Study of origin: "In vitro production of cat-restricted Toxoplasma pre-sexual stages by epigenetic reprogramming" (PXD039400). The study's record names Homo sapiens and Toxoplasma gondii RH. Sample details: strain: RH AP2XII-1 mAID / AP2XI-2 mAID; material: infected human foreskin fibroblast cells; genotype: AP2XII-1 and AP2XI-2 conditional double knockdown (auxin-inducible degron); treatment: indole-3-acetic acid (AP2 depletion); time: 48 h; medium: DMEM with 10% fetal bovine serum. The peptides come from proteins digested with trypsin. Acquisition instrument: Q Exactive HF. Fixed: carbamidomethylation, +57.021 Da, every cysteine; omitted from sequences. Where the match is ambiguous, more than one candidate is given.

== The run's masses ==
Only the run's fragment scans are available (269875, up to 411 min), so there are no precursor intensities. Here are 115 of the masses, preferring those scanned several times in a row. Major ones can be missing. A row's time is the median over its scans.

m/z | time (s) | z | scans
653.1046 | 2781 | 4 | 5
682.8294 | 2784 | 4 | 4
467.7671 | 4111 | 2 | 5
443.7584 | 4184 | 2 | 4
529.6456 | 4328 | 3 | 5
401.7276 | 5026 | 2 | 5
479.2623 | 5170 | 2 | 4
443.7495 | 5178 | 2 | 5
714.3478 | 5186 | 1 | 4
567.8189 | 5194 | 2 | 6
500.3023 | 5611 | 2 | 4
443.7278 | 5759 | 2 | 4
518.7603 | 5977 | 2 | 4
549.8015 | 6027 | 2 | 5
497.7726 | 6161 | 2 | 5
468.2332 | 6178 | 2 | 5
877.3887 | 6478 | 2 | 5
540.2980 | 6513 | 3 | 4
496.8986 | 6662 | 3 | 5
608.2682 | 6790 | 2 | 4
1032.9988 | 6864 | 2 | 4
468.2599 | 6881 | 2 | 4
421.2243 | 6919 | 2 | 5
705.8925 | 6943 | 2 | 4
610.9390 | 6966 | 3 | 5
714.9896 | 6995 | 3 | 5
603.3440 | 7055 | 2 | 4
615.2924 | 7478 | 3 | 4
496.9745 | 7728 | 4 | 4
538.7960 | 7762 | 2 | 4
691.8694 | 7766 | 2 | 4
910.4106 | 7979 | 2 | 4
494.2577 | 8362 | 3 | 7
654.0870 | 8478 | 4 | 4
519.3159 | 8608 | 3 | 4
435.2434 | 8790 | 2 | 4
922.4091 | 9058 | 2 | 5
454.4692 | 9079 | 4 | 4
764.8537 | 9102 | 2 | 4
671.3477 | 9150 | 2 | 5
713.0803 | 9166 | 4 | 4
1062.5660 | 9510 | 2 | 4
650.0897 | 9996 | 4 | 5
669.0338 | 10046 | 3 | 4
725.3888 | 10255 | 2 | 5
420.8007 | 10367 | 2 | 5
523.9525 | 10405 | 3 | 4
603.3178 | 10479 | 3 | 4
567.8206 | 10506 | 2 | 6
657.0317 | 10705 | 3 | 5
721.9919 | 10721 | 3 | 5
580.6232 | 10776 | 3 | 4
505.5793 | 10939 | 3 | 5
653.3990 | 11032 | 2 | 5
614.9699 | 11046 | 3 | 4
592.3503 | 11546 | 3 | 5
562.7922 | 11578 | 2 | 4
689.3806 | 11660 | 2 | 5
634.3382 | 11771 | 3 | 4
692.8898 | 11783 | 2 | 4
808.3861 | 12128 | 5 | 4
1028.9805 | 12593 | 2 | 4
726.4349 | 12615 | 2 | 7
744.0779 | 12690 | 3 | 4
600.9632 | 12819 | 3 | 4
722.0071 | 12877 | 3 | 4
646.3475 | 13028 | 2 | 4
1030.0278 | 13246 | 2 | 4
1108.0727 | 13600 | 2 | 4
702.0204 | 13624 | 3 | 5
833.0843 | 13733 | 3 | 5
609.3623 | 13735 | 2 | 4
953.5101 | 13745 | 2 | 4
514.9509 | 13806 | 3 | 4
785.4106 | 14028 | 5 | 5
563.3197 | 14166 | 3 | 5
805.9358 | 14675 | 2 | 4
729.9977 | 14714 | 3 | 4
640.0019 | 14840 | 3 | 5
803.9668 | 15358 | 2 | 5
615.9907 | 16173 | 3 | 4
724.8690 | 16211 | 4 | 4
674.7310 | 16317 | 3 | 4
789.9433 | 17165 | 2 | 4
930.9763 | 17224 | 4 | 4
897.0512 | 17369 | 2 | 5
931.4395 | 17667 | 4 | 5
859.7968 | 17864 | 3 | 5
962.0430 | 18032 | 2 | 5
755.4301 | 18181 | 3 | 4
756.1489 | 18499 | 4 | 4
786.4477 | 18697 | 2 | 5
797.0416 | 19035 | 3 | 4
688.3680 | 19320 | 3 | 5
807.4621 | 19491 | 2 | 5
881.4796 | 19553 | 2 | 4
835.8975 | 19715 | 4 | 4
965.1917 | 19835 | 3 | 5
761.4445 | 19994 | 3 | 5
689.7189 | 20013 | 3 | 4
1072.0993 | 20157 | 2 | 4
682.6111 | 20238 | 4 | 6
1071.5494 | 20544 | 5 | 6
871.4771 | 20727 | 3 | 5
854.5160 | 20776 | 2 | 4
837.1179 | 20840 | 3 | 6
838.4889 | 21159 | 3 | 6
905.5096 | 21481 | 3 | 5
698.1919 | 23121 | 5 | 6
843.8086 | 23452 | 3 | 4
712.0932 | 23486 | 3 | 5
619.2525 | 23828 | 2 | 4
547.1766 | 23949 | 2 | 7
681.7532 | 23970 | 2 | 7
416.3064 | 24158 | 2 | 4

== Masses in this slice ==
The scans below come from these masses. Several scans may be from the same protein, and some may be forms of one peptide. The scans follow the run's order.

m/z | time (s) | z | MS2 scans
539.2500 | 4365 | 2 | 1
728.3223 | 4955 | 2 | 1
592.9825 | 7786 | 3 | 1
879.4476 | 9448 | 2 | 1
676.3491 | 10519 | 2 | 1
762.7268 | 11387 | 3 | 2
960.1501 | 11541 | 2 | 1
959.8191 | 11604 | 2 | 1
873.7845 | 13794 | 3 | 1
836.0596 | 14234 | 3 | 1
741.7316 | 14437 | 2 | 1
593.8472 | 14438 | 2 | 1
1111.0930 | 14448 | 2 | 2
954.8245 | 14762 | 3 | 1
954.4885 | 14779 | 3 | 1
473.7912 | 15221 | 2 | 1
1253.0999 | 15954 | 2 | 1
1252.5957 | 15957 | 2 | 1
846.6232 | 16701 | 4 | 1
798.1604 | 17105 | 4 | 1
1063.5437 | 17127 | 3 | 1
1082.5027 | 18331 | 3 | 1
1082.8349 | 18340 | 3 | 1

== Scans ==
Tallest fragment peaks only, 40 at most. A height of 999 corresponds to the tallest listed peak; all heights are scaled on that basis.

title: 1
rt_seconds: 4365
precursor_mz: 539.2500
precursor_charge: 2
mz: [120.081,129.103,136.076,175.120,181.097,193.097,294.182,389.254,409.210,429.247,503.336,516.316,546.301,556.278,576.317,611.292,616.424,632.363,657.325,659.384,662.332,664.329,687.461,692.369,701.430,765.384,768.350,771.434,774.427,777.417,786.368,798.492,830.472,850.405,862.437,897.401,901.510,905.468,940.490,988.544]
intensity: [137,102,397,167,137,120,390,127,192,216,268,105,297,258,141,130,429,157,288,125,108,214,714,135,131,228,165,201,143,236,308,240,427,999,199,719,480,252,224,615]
Peak identities: 294.18 -> y2+ +FK, 409.21 -> y3+ +D, 556.28 -> y4+ +F, 657.33 -> y5+ +T, 786.37 -> y6+ +E, 129.10 -> y1-H2O+, 768.35 -> y6-H2O+, 897.40 -> y7-NH3+, 120.08 -> Imm-F, 136.08 -> Imm-Y
Top hit: YQETFDFK
Assignment confidence: confident
Other possibilities: none found
From: ATPase ASNA1 homolog (TGVEG_231190, B9PGU1, Toxoplasma gondii)

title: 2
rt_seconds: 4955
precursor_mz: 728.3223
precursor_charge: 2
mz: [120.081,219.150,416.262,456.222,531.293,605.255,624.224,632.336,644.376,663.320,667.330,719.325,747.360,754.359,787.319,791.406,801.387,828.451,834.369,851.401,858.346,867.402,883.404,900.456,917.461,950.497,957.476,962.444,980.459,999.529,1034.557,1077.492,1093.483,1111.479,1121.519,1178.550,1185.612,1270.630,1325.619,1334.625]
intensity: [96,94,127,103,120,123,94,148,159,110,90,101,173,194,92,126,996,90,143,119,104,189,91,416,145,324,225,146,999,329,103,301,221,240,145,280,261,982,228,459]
Peak identities: 663.32 -> y5+, 1121.52 -> b10+, 719.33 -> parent-H2O++
Top hit: SEMLCTATNLCR
Assignment confidence: possible
Other possibilities: none found
From: Guanidine nucleotide exchange factor, putative (BN1205_003150, A0A0F7V7J5, Toxoplasma gondii), if the peptide is right
Probably mixed in: HYCYPHFTCAVDTENIR [z=3] - 624.22 -> b4+, 632.34 -> y5+, 747.36 -> y6+, 1077.49 -> y9+, 1178.55 -> y10+, 1325.62 -> y11+

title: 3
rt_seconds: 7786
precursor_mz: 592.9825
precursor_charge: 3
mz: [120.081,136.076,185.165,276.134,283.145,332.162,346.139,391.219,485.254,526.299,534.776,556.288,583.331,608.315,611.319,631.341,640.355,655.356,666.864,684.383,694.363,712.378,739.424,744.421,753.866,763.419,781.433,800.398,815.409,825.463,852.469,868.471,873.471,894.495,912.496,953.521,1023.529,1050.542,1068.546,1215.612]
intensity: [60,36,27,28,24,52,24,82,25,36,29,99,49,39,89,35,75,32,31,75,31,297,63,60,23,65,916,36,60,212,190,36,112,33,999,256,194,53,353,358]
Peak identities: 583.33 -> y5+, 684.38 -> y6+ +T, 781.43 -> y7+ +P, 391.22 -> y7++, 852.47 -> y8+ +A, 953.52 -> y9+ +T, 1068.55 -> y10+ +D, 534.78 -> y10++, 1215.61 -> y11+ +F, 608.32 -> y11++, 763.42 -> y7-H2O+, 1050.54 -> y10-H2O+, 332.16 -> b3-H2O+, 120.08 -> Imm-F, 136.08 -> Imm-Y
Top hit: YSVIVFDTAPTGHTLR
Assignment confidence: confident
Other possibilities: none found
From: ATPase ASNA1 homolog (TGVEG_231190, B9PGU1, Toxoplasma gondii)

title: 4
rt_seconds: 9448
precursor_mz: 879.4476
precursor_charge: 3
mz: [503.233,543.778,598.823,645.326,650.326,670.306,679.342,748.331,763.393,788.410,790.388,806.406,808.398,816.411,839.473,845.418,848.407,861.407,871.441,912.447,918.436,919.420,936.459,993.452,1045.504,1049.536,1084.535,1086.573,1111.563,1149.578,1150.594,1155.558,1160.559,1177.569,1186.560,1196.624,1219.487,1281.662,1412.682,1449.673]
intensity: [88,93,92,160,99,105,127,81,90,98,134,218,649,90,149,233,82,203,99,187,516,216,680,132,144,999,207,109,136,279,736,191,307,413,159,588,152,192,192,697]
Peak identities: 679.34 -> y6+, 808.40 -> y7+ +E, 936.46 -> y8+ +Q, 1049.54 -> y9+ +I, 1177.57 -> y10+ +Q, 1449.67 -> y13+ +SGQ, 788.41 -> b7+, 1086.57 -> b10+ +LNA, 790.39 -> y7-H2O+, 918.44 -> y8-H2O+, 919.42 -> y8-NH3+, 1160.56 -> y10-NH3+, 503.23 -> int(QM(ox)LN)
Top hit: IQSALQM(ox)LNAVSGQQIQEQDFAAK at M+2
Assignment confidence: probable
Other possibilities: none found
From: ATPase ASNA1 homolog (TGVEG_231190, B9PGU1, Toxoplasma gondii)

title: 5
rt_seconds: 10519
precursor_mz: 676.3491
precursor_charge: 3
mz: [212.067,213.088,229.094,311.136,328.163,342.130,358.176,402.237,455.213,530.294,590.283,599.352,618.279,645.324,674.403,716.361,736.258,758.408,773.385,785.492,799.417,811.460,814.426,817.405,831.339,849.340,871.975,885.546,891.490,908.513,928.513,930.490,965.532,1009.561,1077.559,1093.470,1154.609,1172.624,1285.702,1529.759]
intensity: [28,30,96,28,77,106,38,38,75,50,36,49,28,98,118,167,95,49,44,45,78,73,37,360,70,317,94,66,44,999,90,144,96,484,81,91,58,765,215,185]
Peak identities: no ion series assigned
Top hit: unknown

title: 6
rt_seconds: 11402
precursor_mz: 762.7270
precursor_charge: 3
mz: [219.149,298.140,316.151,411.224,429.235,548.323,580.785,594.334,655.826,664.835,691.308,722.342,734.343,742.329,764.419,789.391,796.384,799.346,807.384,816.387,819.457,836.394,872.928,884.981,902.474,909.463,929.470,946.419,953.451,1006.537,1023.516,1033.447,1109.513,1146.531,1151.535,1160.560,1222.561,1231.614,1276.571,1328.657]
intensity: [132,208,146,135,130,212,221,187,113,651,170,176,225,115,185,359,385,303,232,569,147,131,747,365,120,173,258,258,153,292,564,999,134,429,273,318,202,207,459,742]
Peak identities: 594.33 -> y5+, 796.38 -> y7+ +SD, 909.46 -> y8+ +I, 1023.52 -> y9+ +N, 1160.56 -> y10+ +H, 580.79 -> y10++, 1231.61 -> y11+ +A, 1328.66 -> y12+ +P, 664.84 -> y12++, 722.34 -> y13++ +D, 816.39 -> y15++ +ST, 872.93 -> y16++ +I, 929.47 -> y17++ +I, 316.15 -> b3+ +ESV, 429.24 -> b4+ +L, 655.83 -> y12-H2O++, 807.38 -> y15-H2O++, 298.14 -> b3-H2O+, 411.22 -> b4-H2O+
Top hit: ESVLIISTDPAHNISDAFTQK
Assignment confidence: confident
Other possibilities: none found
From: ATPase ASNA1 homolog (TGVEG_231190, B9PGU1, Toxoplasma gondii)

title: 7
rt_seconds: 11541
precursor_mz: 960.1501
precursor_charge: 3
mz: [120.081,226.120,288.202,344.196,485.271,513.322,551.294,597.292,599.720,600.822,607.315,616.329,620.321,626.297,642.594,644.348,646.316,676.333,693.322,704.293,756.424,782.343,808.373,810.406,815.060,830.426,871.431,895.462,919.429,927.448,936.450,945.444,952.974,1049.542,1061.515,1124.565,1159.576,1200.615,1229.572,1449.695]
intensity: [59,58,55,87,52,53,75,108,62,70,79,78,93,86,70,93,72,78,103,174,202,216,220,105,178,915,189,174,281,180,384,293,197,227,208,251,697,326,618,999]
Peak identities: 936.45 -> y8+, 1449.70 -> y13+, 810.41 -> y15++ +AV, 1061.52 -> y19++, 485.27 -> b4+, 756.42 -> b7+ +SAL, 1159.58 -> y10-H2O+, 226.12 -> b2-H2O+, 120.08 -> Imm-F
Top hit: DKIQSALQM(ox)LNAVSGQQIQEQDFAAK at M+1
Assignment confidence: possible
Other possibilities: DKIQSALQM(ox)LN(deam)AVSGQQIQEQDFAAK [unlikely]; DKIQSALQ(deam)M(ox)LNAVSGQQIQEQDFAAK [unlikely]
The extra dalton could be deamidation or an isotope peak.
From: ATPase ASNA1 homolog (TGVEG_231190, B9PGU1, Toxoplasma gondii)

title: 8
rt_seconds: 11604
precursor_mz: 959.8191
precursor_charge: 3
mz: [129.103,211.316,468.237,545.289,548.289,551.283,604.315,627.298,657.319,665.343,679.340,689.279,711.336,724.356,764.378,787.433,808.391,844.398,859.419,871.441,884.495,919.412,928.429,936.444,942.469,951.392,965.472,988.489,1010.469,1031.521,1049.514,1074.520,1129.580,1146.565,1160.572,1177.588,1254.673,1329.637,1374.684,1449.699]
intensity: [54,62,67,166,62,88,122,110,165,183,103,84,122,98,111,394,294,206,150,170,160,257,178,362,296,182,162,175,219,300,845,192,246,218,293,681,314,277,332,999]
Peak identities: 551.28 -> y5+, 679.34 -> y6+ +Q, 808.39 -> y7+ +E, 936.44 -> y8+ +Q, 1049.51 -> y9+ +I, 1177.59 -> y10+ +Q, 1449.70 -> y13+ +SGQ, 884.50 -> b8+, 1031.52 -> b9+ +M(ox), 665.34 -> b12++ +LNA, 129.10 -> y1-H2O+, 919.41 -> y8-NH3+, 1160.57 -> y10-NH3+, 988.49 -> y18-H2O++
Top hit: DKIQSALQM(ox)LNAVSGQQIQEQDFAAK
Assignment confidence: probable
Other possibilities: none found
From: ATPase ASNA1 homolog (TGVEG_231190, B9PGU1, Toxoplasma gondii)

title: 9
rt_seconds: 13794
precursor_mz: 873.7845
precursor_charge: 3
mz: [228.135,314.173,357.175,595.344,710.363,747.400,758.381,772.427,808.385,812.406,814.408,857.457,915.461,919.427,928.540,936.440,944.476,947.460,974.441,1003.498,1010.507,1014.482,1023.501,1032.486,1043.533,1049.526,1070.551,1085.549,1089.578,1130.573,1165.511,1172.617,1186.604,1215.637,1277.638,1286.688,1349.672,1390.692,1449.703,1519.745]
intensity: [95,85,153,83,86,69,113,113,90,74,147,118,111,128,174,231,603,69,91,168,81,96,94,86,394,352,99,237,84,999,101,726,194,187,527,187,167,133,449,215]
Peak identities: 808.39 -> y7+, 936.44 -> y8+ +Q, 1049.53 -> y9+ +I, 1449.70 -> y13+, 919.43 -> y8-NH3+, 1032.49 -> y9-NH3+, 915.46 -> y17-NH3++
Top hit: IQSALQMLNAVSGQQIQEQDFAAK at M+1
Assignment confidence: possible
Other possibilities: none found
From: ATPase ASNA1 homolog (TGVEG_231190, B9PGU1, Toxoplasma gondii), if the peptide is right

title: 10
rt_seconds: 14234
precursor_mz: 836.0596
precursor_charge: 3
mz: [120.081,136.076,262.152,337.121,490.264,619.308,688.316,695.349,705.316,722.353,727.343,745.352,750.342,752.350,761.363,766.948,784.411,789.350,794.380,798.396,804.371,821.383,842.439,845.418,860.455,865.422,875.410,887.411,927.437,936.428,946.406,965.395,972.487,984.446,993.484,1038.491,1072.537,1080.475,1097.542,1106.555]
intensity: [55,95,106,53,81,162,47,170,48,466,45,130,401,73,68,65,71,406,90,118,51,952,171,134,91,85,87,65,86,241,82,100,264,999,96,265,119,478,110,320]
Peak identities: 262.15 -> y2+ +SR, 490.26 -> y4+ +ID, 619.31 -> y5+ +E, 750.34 -> y6+ +M, 821.38 -> y7+ +A, 984.45 -> y8+ +Y, 1097.54 -> y9+ +L, 860.46 -> b8+, 842.44 -> b8-H2O+, 120.08 -> Imm-F, 136.08 -> Imm-Y
Top hit: FSNTPTLVN(deam)GFDNLYAMEIDSR at M+1
Assignment confidence: likely
Other possibilities: FSNTPTLVNGFDN(deam)LYAMEIDSR at M+1 [unlikely]
From: ATPase ASNA1 homolog (TGVEG_231190, B9PGU1, Toxoplasma gondii)

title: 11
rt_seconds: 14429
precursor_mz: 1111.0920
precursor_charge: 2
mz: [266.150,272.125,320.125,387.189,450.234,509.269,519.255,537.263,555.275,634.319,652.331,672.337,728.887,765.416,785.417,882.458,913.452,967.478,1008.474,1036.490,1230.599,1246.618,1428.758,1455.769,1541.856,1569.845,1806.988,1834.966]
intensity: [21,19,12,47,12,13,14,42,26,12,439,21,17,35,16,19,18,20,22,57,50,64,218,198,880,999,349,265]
Peak identities: 387.19 -> y4+, 555.28 -> y6+ +PA, 652.33 -> y7+ +P, 765.42 -> y8+ +L, 320.13 -> b3+ +FGD, 1036.49 -> b9+, 1246.62 -> b11+ +PL, 672.34 -> b12++ +P, 728.89 -> b13++ +I, 1569.85 -> b14+ +L, 785.42 -> b14++, 1834.97 -> b17+ +PPA, 272.13 -> y3-H2O+, 537.26 -> y6-H2O+, 634.32 -> y7-H2O+, 1541.86 -> a14+, 1806.99 -> a17+, 266.15 -> int(PPA), 450.23 -> int(PPAPS)
Top hit: FGDLLSSCRPLPILPPAPSSP
Assignment confidence: probable
Other possibilities: none found
From: ATPase ASNA1 homolog (TGVEG_231190, B9PGU1, Toxoplasma gondii)

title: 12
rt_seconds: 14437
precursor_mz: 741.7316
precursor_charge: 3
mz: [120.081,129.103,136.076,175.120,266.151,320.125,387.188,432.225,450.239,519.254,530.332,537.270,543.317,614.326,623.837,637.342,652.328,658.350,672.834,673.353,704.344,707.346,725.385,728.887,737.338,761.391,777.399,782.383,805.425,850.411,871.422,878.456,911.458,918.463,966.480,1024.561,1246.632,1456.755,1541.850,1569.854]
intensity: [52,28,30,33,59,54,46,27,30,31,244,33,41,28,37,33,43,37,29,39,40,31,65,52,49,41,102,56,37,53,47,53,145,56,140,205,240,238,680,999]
Peak identities: 387.19 -> y4+, 652.33 -> y7+ +PPA, 320.13 -> b3+ +FGD, 1246.63 -> b11+, 1456.76 -> b13+ +PI, 728.89 -> b13++, 1569.85 -> b14+ +L, 537.27 -> y6-H2O+, 1541.85 -> a14+, 266.15 -> int(PPA), 450.24 -> int(PPAPS), 120.08 -> Imm-F
Top hit: FGDLLSSCRPLPILPPAPSSP at M+2
Assignment confidence: probable
Other possibilities: none found
From: ATPase ASNA1 homolog (TGVEG_231190, B9PGU1, Toxoplasma gondii)

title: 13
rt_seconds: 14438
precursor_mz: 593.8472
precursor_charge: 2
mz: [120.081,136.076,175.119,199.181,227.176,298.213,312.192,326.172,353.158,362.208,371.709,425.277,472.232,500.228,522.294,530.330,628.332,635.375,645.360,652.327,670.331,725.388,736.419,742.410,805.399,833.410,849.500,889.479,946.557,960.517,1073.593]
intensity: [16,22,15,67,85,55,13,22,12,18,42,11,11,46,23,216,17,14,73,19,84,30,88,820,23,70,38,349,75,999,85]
Peak identities: 175.12 -> y1+ +R, 530.33 -> y4+ +LLE, 645.36 -> y5+ +D, 742.41 -> y6+ +P, 371.71 -> y6++, 889.48 -> y7+ +F, 960.52 -> y8+ +A, 1073.59 -> y9+ +L, 227.18 -> b2+ +LL, 298.21 -> b3+ +A, 628.33 -> y5-NH3+, 725.39 -> y6-NH3+, 199.18 -> a2+, 326.17 -> int(PDL), 120.08 -> Imm-F
Top hit: LLAFPDLLER
Assignment confidence: confident
Other possibilities: none found
From: ATPase ASNA1 homolog (TGVEG_231190, B9PGU1, Toxoplasma gondii)

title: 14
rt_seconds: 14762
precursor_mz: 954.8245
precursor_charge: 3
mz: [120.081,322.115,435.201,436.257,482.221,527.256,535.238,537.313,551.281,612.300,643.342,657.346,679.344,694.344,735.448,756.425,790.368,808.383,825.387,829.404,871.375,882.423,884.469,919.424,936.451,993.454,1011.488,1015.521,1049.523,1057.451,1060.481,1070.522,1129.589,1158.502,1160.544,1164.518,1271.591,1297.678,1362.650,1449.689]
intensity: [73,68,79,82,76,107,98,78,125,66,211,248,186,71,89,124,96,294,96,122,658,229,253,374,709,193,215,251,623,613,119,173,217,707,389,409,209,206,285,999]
Peak identities: 436.26 -> y4+, 551.28 -> y5+ +D, 679.34 -> y6+ +Q, 808.38 -> y7+ +E, 936.45 -> y8+ +Q, 1049.52 -> y9+ +I, 1362.65 -> y12+ +GQQ, 1449.69 -> y13+ +S, 643.34 -> b6+, 756.43 -> b7+ +L, 884.47 -> b8+ +Q, 1015.52 -> b9+ +M, 657.35 -> b12++ +LNA, 790.37 -> y7-H2O+, 919.42 -> y8-NH3+, 1160.54 -> y10-NH3+, 120.08 -> Imm-F
Top hit: DKIQSALQMLNAVSGQQIQEQDFAAK at M+1
Assignment confidence: confident
Other possibilities: none found
From: ATPase ASNA1 homolog (TGVEG_231190, B9PGU1, Toxoplasma gondii)

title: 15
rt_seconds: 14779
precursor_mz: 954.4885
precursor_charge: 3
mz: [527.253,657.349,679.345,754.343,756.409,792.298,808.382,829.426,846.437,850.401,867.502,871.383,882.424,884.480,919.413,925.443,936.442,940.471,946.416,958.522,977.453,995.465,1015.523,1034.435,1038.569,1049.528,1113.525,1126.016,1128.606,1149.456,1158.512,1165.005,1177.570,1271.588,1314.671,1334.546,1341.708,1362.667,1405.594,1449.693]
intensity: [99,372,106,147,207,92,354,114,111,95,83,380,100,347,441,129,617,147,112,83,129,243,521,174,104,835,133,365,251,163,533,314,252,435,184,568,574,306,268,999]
Compared with scan 8, this peptide measures about 15.99 Da lighter. The peaks in common include scan 8's b8+, y6+, y7+, y8+, y9+, y10+ and y13+. Moved by the same mass, divided by the ion's charge: that scan's b9+ to 1015.52, b12++ to 657.35.
Peak identities: 679.35 -> y6+, 808.38 -> y7+ +E, 936.44 -> y8+ +Q, 1049.53 -> y9+ +I, 1177.57 -> y10+ +Q, 1362.67 -> y12+ +GQ, 1449.69 -> y13+ +S, 884.48 -> b8+, 1015.52 -> b9+ +M, 1128.61 -> b10+ +L, 657.35 -> b12++ +NA, 919.41 -> y8-NH3+
Top hit: DKIQSALQMLNAVSGQQIQEQDFAAK
Assignment confidence: probable
Other possibilities: none found
From: ATPase ASNA1 homolog (TGVEG_231190, B9PGU1, Toxoplasma gondii)

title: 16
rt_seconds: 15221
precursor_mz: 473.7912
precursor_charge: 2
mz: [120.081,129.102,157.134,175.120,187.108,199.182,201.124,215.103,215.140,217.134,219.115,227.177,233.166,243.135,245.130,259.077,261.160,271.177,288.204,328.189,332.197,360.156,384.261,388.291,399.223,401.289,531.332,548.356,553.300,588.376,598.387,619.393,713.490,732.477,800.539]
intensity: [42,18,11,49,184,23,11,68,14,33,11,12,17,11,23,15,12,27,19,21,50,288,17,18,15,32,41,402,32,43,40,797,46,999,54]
Peak identities: 175.12 -> y1+ +R, 288.20 -> y2+ +L, 401.29 -> y3+ +L, 548.36 -> y4+ +F, 619.39 -> y5+ +A, 732.48 -> y6+ +L, 215.10 -> b2+ +DV, 328.19 -> b3+ +L, 399.22 -> b4+ +A, 271.18 -> y2-NH3+, 384.26 -> y3-NH3+, 531.33 -> y4-NH3+, 187.11 -> a2+, 199.18 -> int(LL-CO), 219.12 -> int(AF), 227.18 -> int(LL), 233.17 -> int(FL-CO), 261.16 -> int(FL), 332.20 -> int(LAF), 120.08 -> Imm-F
Top hit: DVLAFLLR
Assignment confidence: confident
Other possibilities: none found
From: Glutathione reductase (TGRH88_061080, A0A7J6JVF2, Toxoplasma gondii)

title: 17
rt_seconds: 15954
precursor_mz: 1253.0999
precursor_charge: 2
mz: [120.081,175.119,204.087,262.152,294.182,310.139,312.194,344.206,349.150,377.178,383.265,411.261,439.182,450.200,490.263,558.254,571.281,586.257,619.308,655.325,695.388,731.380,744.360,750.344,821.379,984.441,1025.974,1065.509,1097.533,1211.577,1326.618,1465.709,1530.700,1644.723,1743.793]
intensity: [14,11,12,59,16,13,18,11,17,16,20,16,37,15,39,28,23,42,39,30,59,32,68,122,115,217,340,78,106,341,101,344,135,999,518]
Peak identities: 175.12 -> y1+ +R, 262.15 -> y2+ +S, 377.18 -> y3+ +D, 490.26 -> y4+ +I, 619.31 -> y5+ +E, 750.34 -> y6+ +M, 821.38 -> y7+ +A, 984.44 -> y8+ +Y, 1097.53 -> y9+ +L, 1211.58 -> y10+ +N, 1326.62 -> y11+ +D, 1530.70 -> y13+ +GF, 1644.72 -> y14+ +N, 1743.79 -> y15+ +V, 349.15 -> b3+ +FSN, 450.20 -> b4+ +T, 744.36 -> b7-NH3+, 294.18 -> int(PTL-H2O), 312.19 -> int(PTL), 411.26 -> int(PTLV), 120.08 -> Imm-F
Top hit: FSNTPTLVNGFDNLYAMEIDSR at M+1
Assignment confidence: confident
Other possibilities: none found
From: ATPase ASNA1 homolog (TGVEG_231190, B9PGU1, Toxoplasma gondii)

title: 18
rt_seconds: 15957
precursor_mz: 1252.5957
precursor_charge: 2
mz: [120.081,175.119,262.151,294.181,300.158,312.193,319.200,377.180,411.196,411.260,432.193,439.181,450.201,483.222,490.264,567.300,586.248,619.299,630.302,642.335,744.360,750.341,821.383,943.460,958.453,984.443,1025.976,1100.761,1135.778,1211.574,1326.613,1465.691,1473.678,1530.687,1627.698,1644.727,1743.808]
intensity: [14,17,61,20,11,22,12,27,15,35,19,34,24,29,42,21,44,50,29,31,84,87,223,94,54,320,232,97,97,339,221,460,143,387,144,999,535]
Peak identities: 175.12 -> y1+ +R, 262.15 -> y2+ +S, 377.18 -> y3+ +D, 490.26 -> y4+ +I, 619.30 -> y5+ +E, 750.34 -> y6+ +M, 821.38 -> y7+ +A, 984.44 -> y8+ +Y, 1211.57 -> y10+ +NL, 1326.61 -> y11+ +D, 1473.68 -> y12+ +F, 1530.69 -> y13+ +G, 1644.73 -> y14+ +N, 1743.81 -> y15+ +V, 450.20 -> b4+, 1627.70 -> y14-NH3+, 432.19 -> b4-H2O+, 744.36 -> b7-NH3+, 294.18 -> int(PTL-H2O), 300.16 -> int(TPT), 312.19 -> int(PTL), 411.26 -> int(PTLV), 120.08 -> Imm-F
Top hit: FSNTPTLVNGFDNLYAMEIDSR
Assignment confidence: confident
Other possibilities: none found
From: ATPase ASNA1 homolog (TGVEG_231190, B9PGU1, Toxoplasma gondii)

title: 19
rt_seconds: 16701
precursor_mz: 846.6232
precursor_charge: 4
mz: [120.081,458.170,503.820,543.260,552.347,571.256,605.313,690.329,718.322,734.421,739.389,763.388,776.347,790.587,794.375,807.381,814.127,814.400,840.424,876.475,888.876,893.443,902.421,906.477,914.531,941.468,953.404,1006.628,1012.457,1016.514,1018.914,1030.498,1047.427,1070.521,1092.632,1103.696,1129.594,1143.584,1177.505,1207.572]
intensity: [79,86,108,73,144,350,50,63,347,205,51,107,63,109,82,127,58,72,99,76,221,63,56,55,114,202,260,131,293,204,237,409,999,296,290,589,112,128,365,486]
Peak identities: no ion series assigned
Top hit: unassigned

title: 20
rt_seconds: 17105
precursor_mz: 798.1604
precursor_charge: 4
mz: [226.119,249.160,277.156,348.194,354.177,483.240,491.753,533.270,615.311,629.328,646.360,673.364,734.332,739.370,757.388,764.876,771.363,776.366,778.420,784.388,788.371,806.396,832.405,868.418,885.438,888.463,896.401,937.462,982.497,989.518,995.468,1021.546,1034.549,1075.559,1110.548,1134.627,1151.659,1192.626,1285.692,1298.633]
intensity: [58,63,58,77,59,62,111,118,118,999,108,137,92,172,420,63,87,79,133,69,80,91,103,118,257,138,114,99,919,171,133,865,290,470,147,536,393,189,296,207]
Peak identities: 629.33 -> y5+, 757.39 -> y6+ +Q, 885.44 -> y7+ +Q, 982.50 -> y8+ +P, 491.75 -> y8++, 1192.63 -> y10+ +PI, 277.16 -> b2+ +YL, 533.27 -> b4+ +QQ, 646.36 -> b5+ +I, 739.37 -> y6-H2O+, 868.42 -> y7-NH3+, 483.24 -> y8-NH3++, 249.16 -> a2+, 226.12 -> int(PQ), 354.18 -> int(PQQ)
Top hit: YLQQIQDLYSFDFHVVPIPQQPEEVR at M+1
Assignment confidence: probable
Other possibilities: none found
From: ATPase ASNA1 homolog (TGVEG_231190, B9PGU1, Toxoplasma gondii)

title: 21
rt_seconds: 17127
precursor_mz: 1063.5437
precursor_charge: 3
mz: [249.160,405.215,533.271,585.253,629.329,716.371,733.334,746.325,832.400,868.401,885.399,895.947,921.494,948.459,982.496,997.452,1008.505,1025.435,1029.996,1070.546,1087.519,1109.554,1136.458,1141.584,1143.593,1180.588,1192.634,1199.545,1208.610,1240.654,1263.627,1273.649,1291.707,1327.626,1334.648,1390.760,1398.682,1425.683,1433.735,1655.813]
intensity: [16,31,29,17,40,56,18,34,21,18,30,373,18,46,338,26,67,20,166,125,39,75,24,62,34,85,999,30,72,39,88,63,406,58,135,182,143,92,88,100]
Peak identities: 629.33 -> y5+, 982.50 -> y8+ +PQQ, 1192.63 -> y10+ +PI, 1291.71 -> y11+ +V, 1390.76 -> y12+ +V, 405.22 -> b3+ +YLQ, 533.27 -> b4+ +Q, 868.40 -> y7-NH3+, 1141.58 -> y19-H2O++, 1263.63 -> y21-NH3++, 1143.59 -> b19-H2O++, 249.16 -> a2+
Top hit: YLQQIQDLYSFDFHVVPIPQQPEEVR
Assignment confidence: probable
Other possibilities: none found
From: ATPase ASNA1 homolog (TGVEG_231190, B9PGU1, Toxoplasma gondii)

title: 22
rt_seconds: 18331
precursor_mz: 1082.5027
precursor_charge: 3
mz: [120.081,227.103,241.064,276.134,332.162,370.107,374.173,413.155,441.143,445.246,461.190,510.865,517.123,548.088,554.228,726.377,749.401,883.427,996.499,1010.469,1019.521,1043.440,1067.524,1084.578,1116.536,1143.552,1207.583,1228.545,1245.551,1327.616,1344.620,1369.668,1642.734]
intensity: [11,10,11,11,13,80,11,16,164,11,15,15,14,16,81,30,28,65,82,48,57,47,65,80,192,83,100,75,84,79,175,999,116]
Peak identities: 883.43 -> y7+, 996.50 -> y8+ +L, 1143.55 -> y9+ +F, 1369.67 -> y11+ +PE, 1245.55 -> b11+, 1344.62 -> b12+ +V, 1116.54 -> y18-NH3++, 1228.55 -> b11-NH3+, 1327.62 -> b12-NH3+, 1043.44 -> b18-NH3++, 227.10 -> int(PE), 276.13 -> int(FQ), 374.17 -> int(PEF), 120.08 -> Imm-F
Top hit: EAFQDPAHTTFVCVCIPEFLSVYETER
Assignment confidence: possible
Other possibilities: none found
From: ATPase ASNA1 homolog (TGVEG_231190, B9PGU1, Toxoplasma gondii), if the peptide is right

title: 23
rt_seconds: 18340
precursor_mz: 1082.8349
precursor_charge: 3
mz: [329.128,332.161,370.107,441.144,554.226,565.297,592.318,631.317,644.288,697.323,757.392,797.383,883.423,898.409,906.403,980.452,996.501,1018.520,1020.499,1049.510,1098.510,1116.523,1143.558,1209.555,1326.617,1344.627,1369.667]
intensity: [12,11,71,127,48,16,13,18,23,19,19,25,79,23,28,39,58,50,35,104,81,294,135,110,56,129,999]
Peak identities: 697.32 -> y5+, 883.42 -> y7+ +SV, 996.50 -> y8+ +L, 1143.56 -> y9+ +F, 1369.67 -> y11+ +PE, 1344.63 -> b12+, 1116.52 -> y18-NH3++, 1326.62 -> b12-H2O+
Top hit: EAFQDPAHTTFVCVCIPEFLSVYETER at M+1
Assignment confidence: possible
Other possibilities: none found
From: ATPase ASNA1 homolog (TGVEG_231190, B9PGU1, Toxoplasma gondii), if the peptide is right

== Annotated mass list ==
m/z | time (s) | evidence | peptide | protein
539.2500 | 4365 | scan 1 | YQETFDFK | TGVEG_231190
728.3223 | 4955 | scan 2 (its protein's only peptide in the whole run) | SEMLCTATNLCR (uncertain) | Guanidine nucleotide exchange factor, putative (A0A0F7V7J5), if the peptide is right (rests on one peptide)
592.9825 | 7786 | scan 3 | YSVIVFDTAPTGHTLR | TGVEG_231190
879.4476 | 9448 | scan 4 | IQSALQM(ox)LNAVSGQQIQEQDFAAK at M+2 | TGVEG_231190
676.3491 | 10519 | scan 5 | unassigned | -
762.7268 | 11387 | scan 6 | ESVLIISTDPAHNISDAFTQK | TGVEG_231190
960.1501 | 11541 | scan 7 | DKIQSALQM(ox)LNAVSGQQIQEQDFAAK at M+1 (uncertain) | TGVEG_231190
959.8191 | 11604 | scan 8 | DKIQSALQM(ox)LNAVSGQQIQEQDFAAK | TGVEG_231190
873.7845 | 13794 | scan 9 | IQSALQMLNAVSGQQIQEQDFAAK at M+1 (uncertain) | TGVEG_231190, if the peptide is right
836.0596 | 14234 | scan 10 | FSNTPTLVN(deam)GFDNLYAMEIDSR at M+1 (uncertain) | TGVEG_231190
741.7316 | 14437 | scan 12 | FGDLLSSCRPLPILPPAPSSP at M+2 | TGVEG_231190
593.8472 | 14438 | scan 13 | LLAFPDLLER | TGVEG_231190
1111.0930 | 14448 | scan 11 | FGDLLSSCRPLPILPPAPSSP | TGVEG_231190
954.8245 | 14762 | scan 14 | DKIQSALQMLNAVSGQQIQEQDFAAK at M+1 | TGVEG_231190
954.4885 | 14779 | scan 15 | DKIQSALQMLNAVSGQQIQEQDFAAK | TGVEG_231190
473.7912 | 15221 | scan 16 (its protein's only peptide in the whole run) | DVLAFLLR | Glutathione reductase (A0A7J6JVF2) (rests on one peptide)
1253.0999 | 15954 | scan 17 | FSNTPTLVNGFDNLYAMEIDSR at M+1 | TGVEG_231190
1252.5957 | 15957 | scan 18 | FSNTPTLVNGFDNLYAMEIDSR | TGVEG_231190
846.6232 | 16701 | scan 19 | unassigned | -
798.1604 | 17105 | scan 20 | YLQQIQDLYSFDFHVVPIPQQPEEVR at M+1 | TGVEG_231190
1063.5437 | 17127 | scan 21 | YLQQIQDLYSFDFHVVPIPQQPEEVR | TGVEG_231190
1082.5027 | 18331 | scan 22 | EAFQDPAHTTFVCVCIPEFLSVYETER (uncertain) | TGVEG_231190, if the peptide is right
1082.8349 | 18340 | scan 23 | EAFQDPAHTTFVCVCIPEFLSVYETER at M+1 (uncertain) | TGVEG_231190, if the peptide is right

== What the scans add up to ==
- Scans 1, 3, 4, 6, 7, 8, 10, 11, 12, 13, 14, 15, 17, 18, 20 and 21: 9 peptides of ATPase ASNA1 homolog (TGVEG_231190, B9PGU1, Toxoplasma gondii). These scans cover residues 48-98, 144-169, 179-204, 344-369 and 377-397 of its 397 residues. Scans 9, 22 and 23 may belong here too.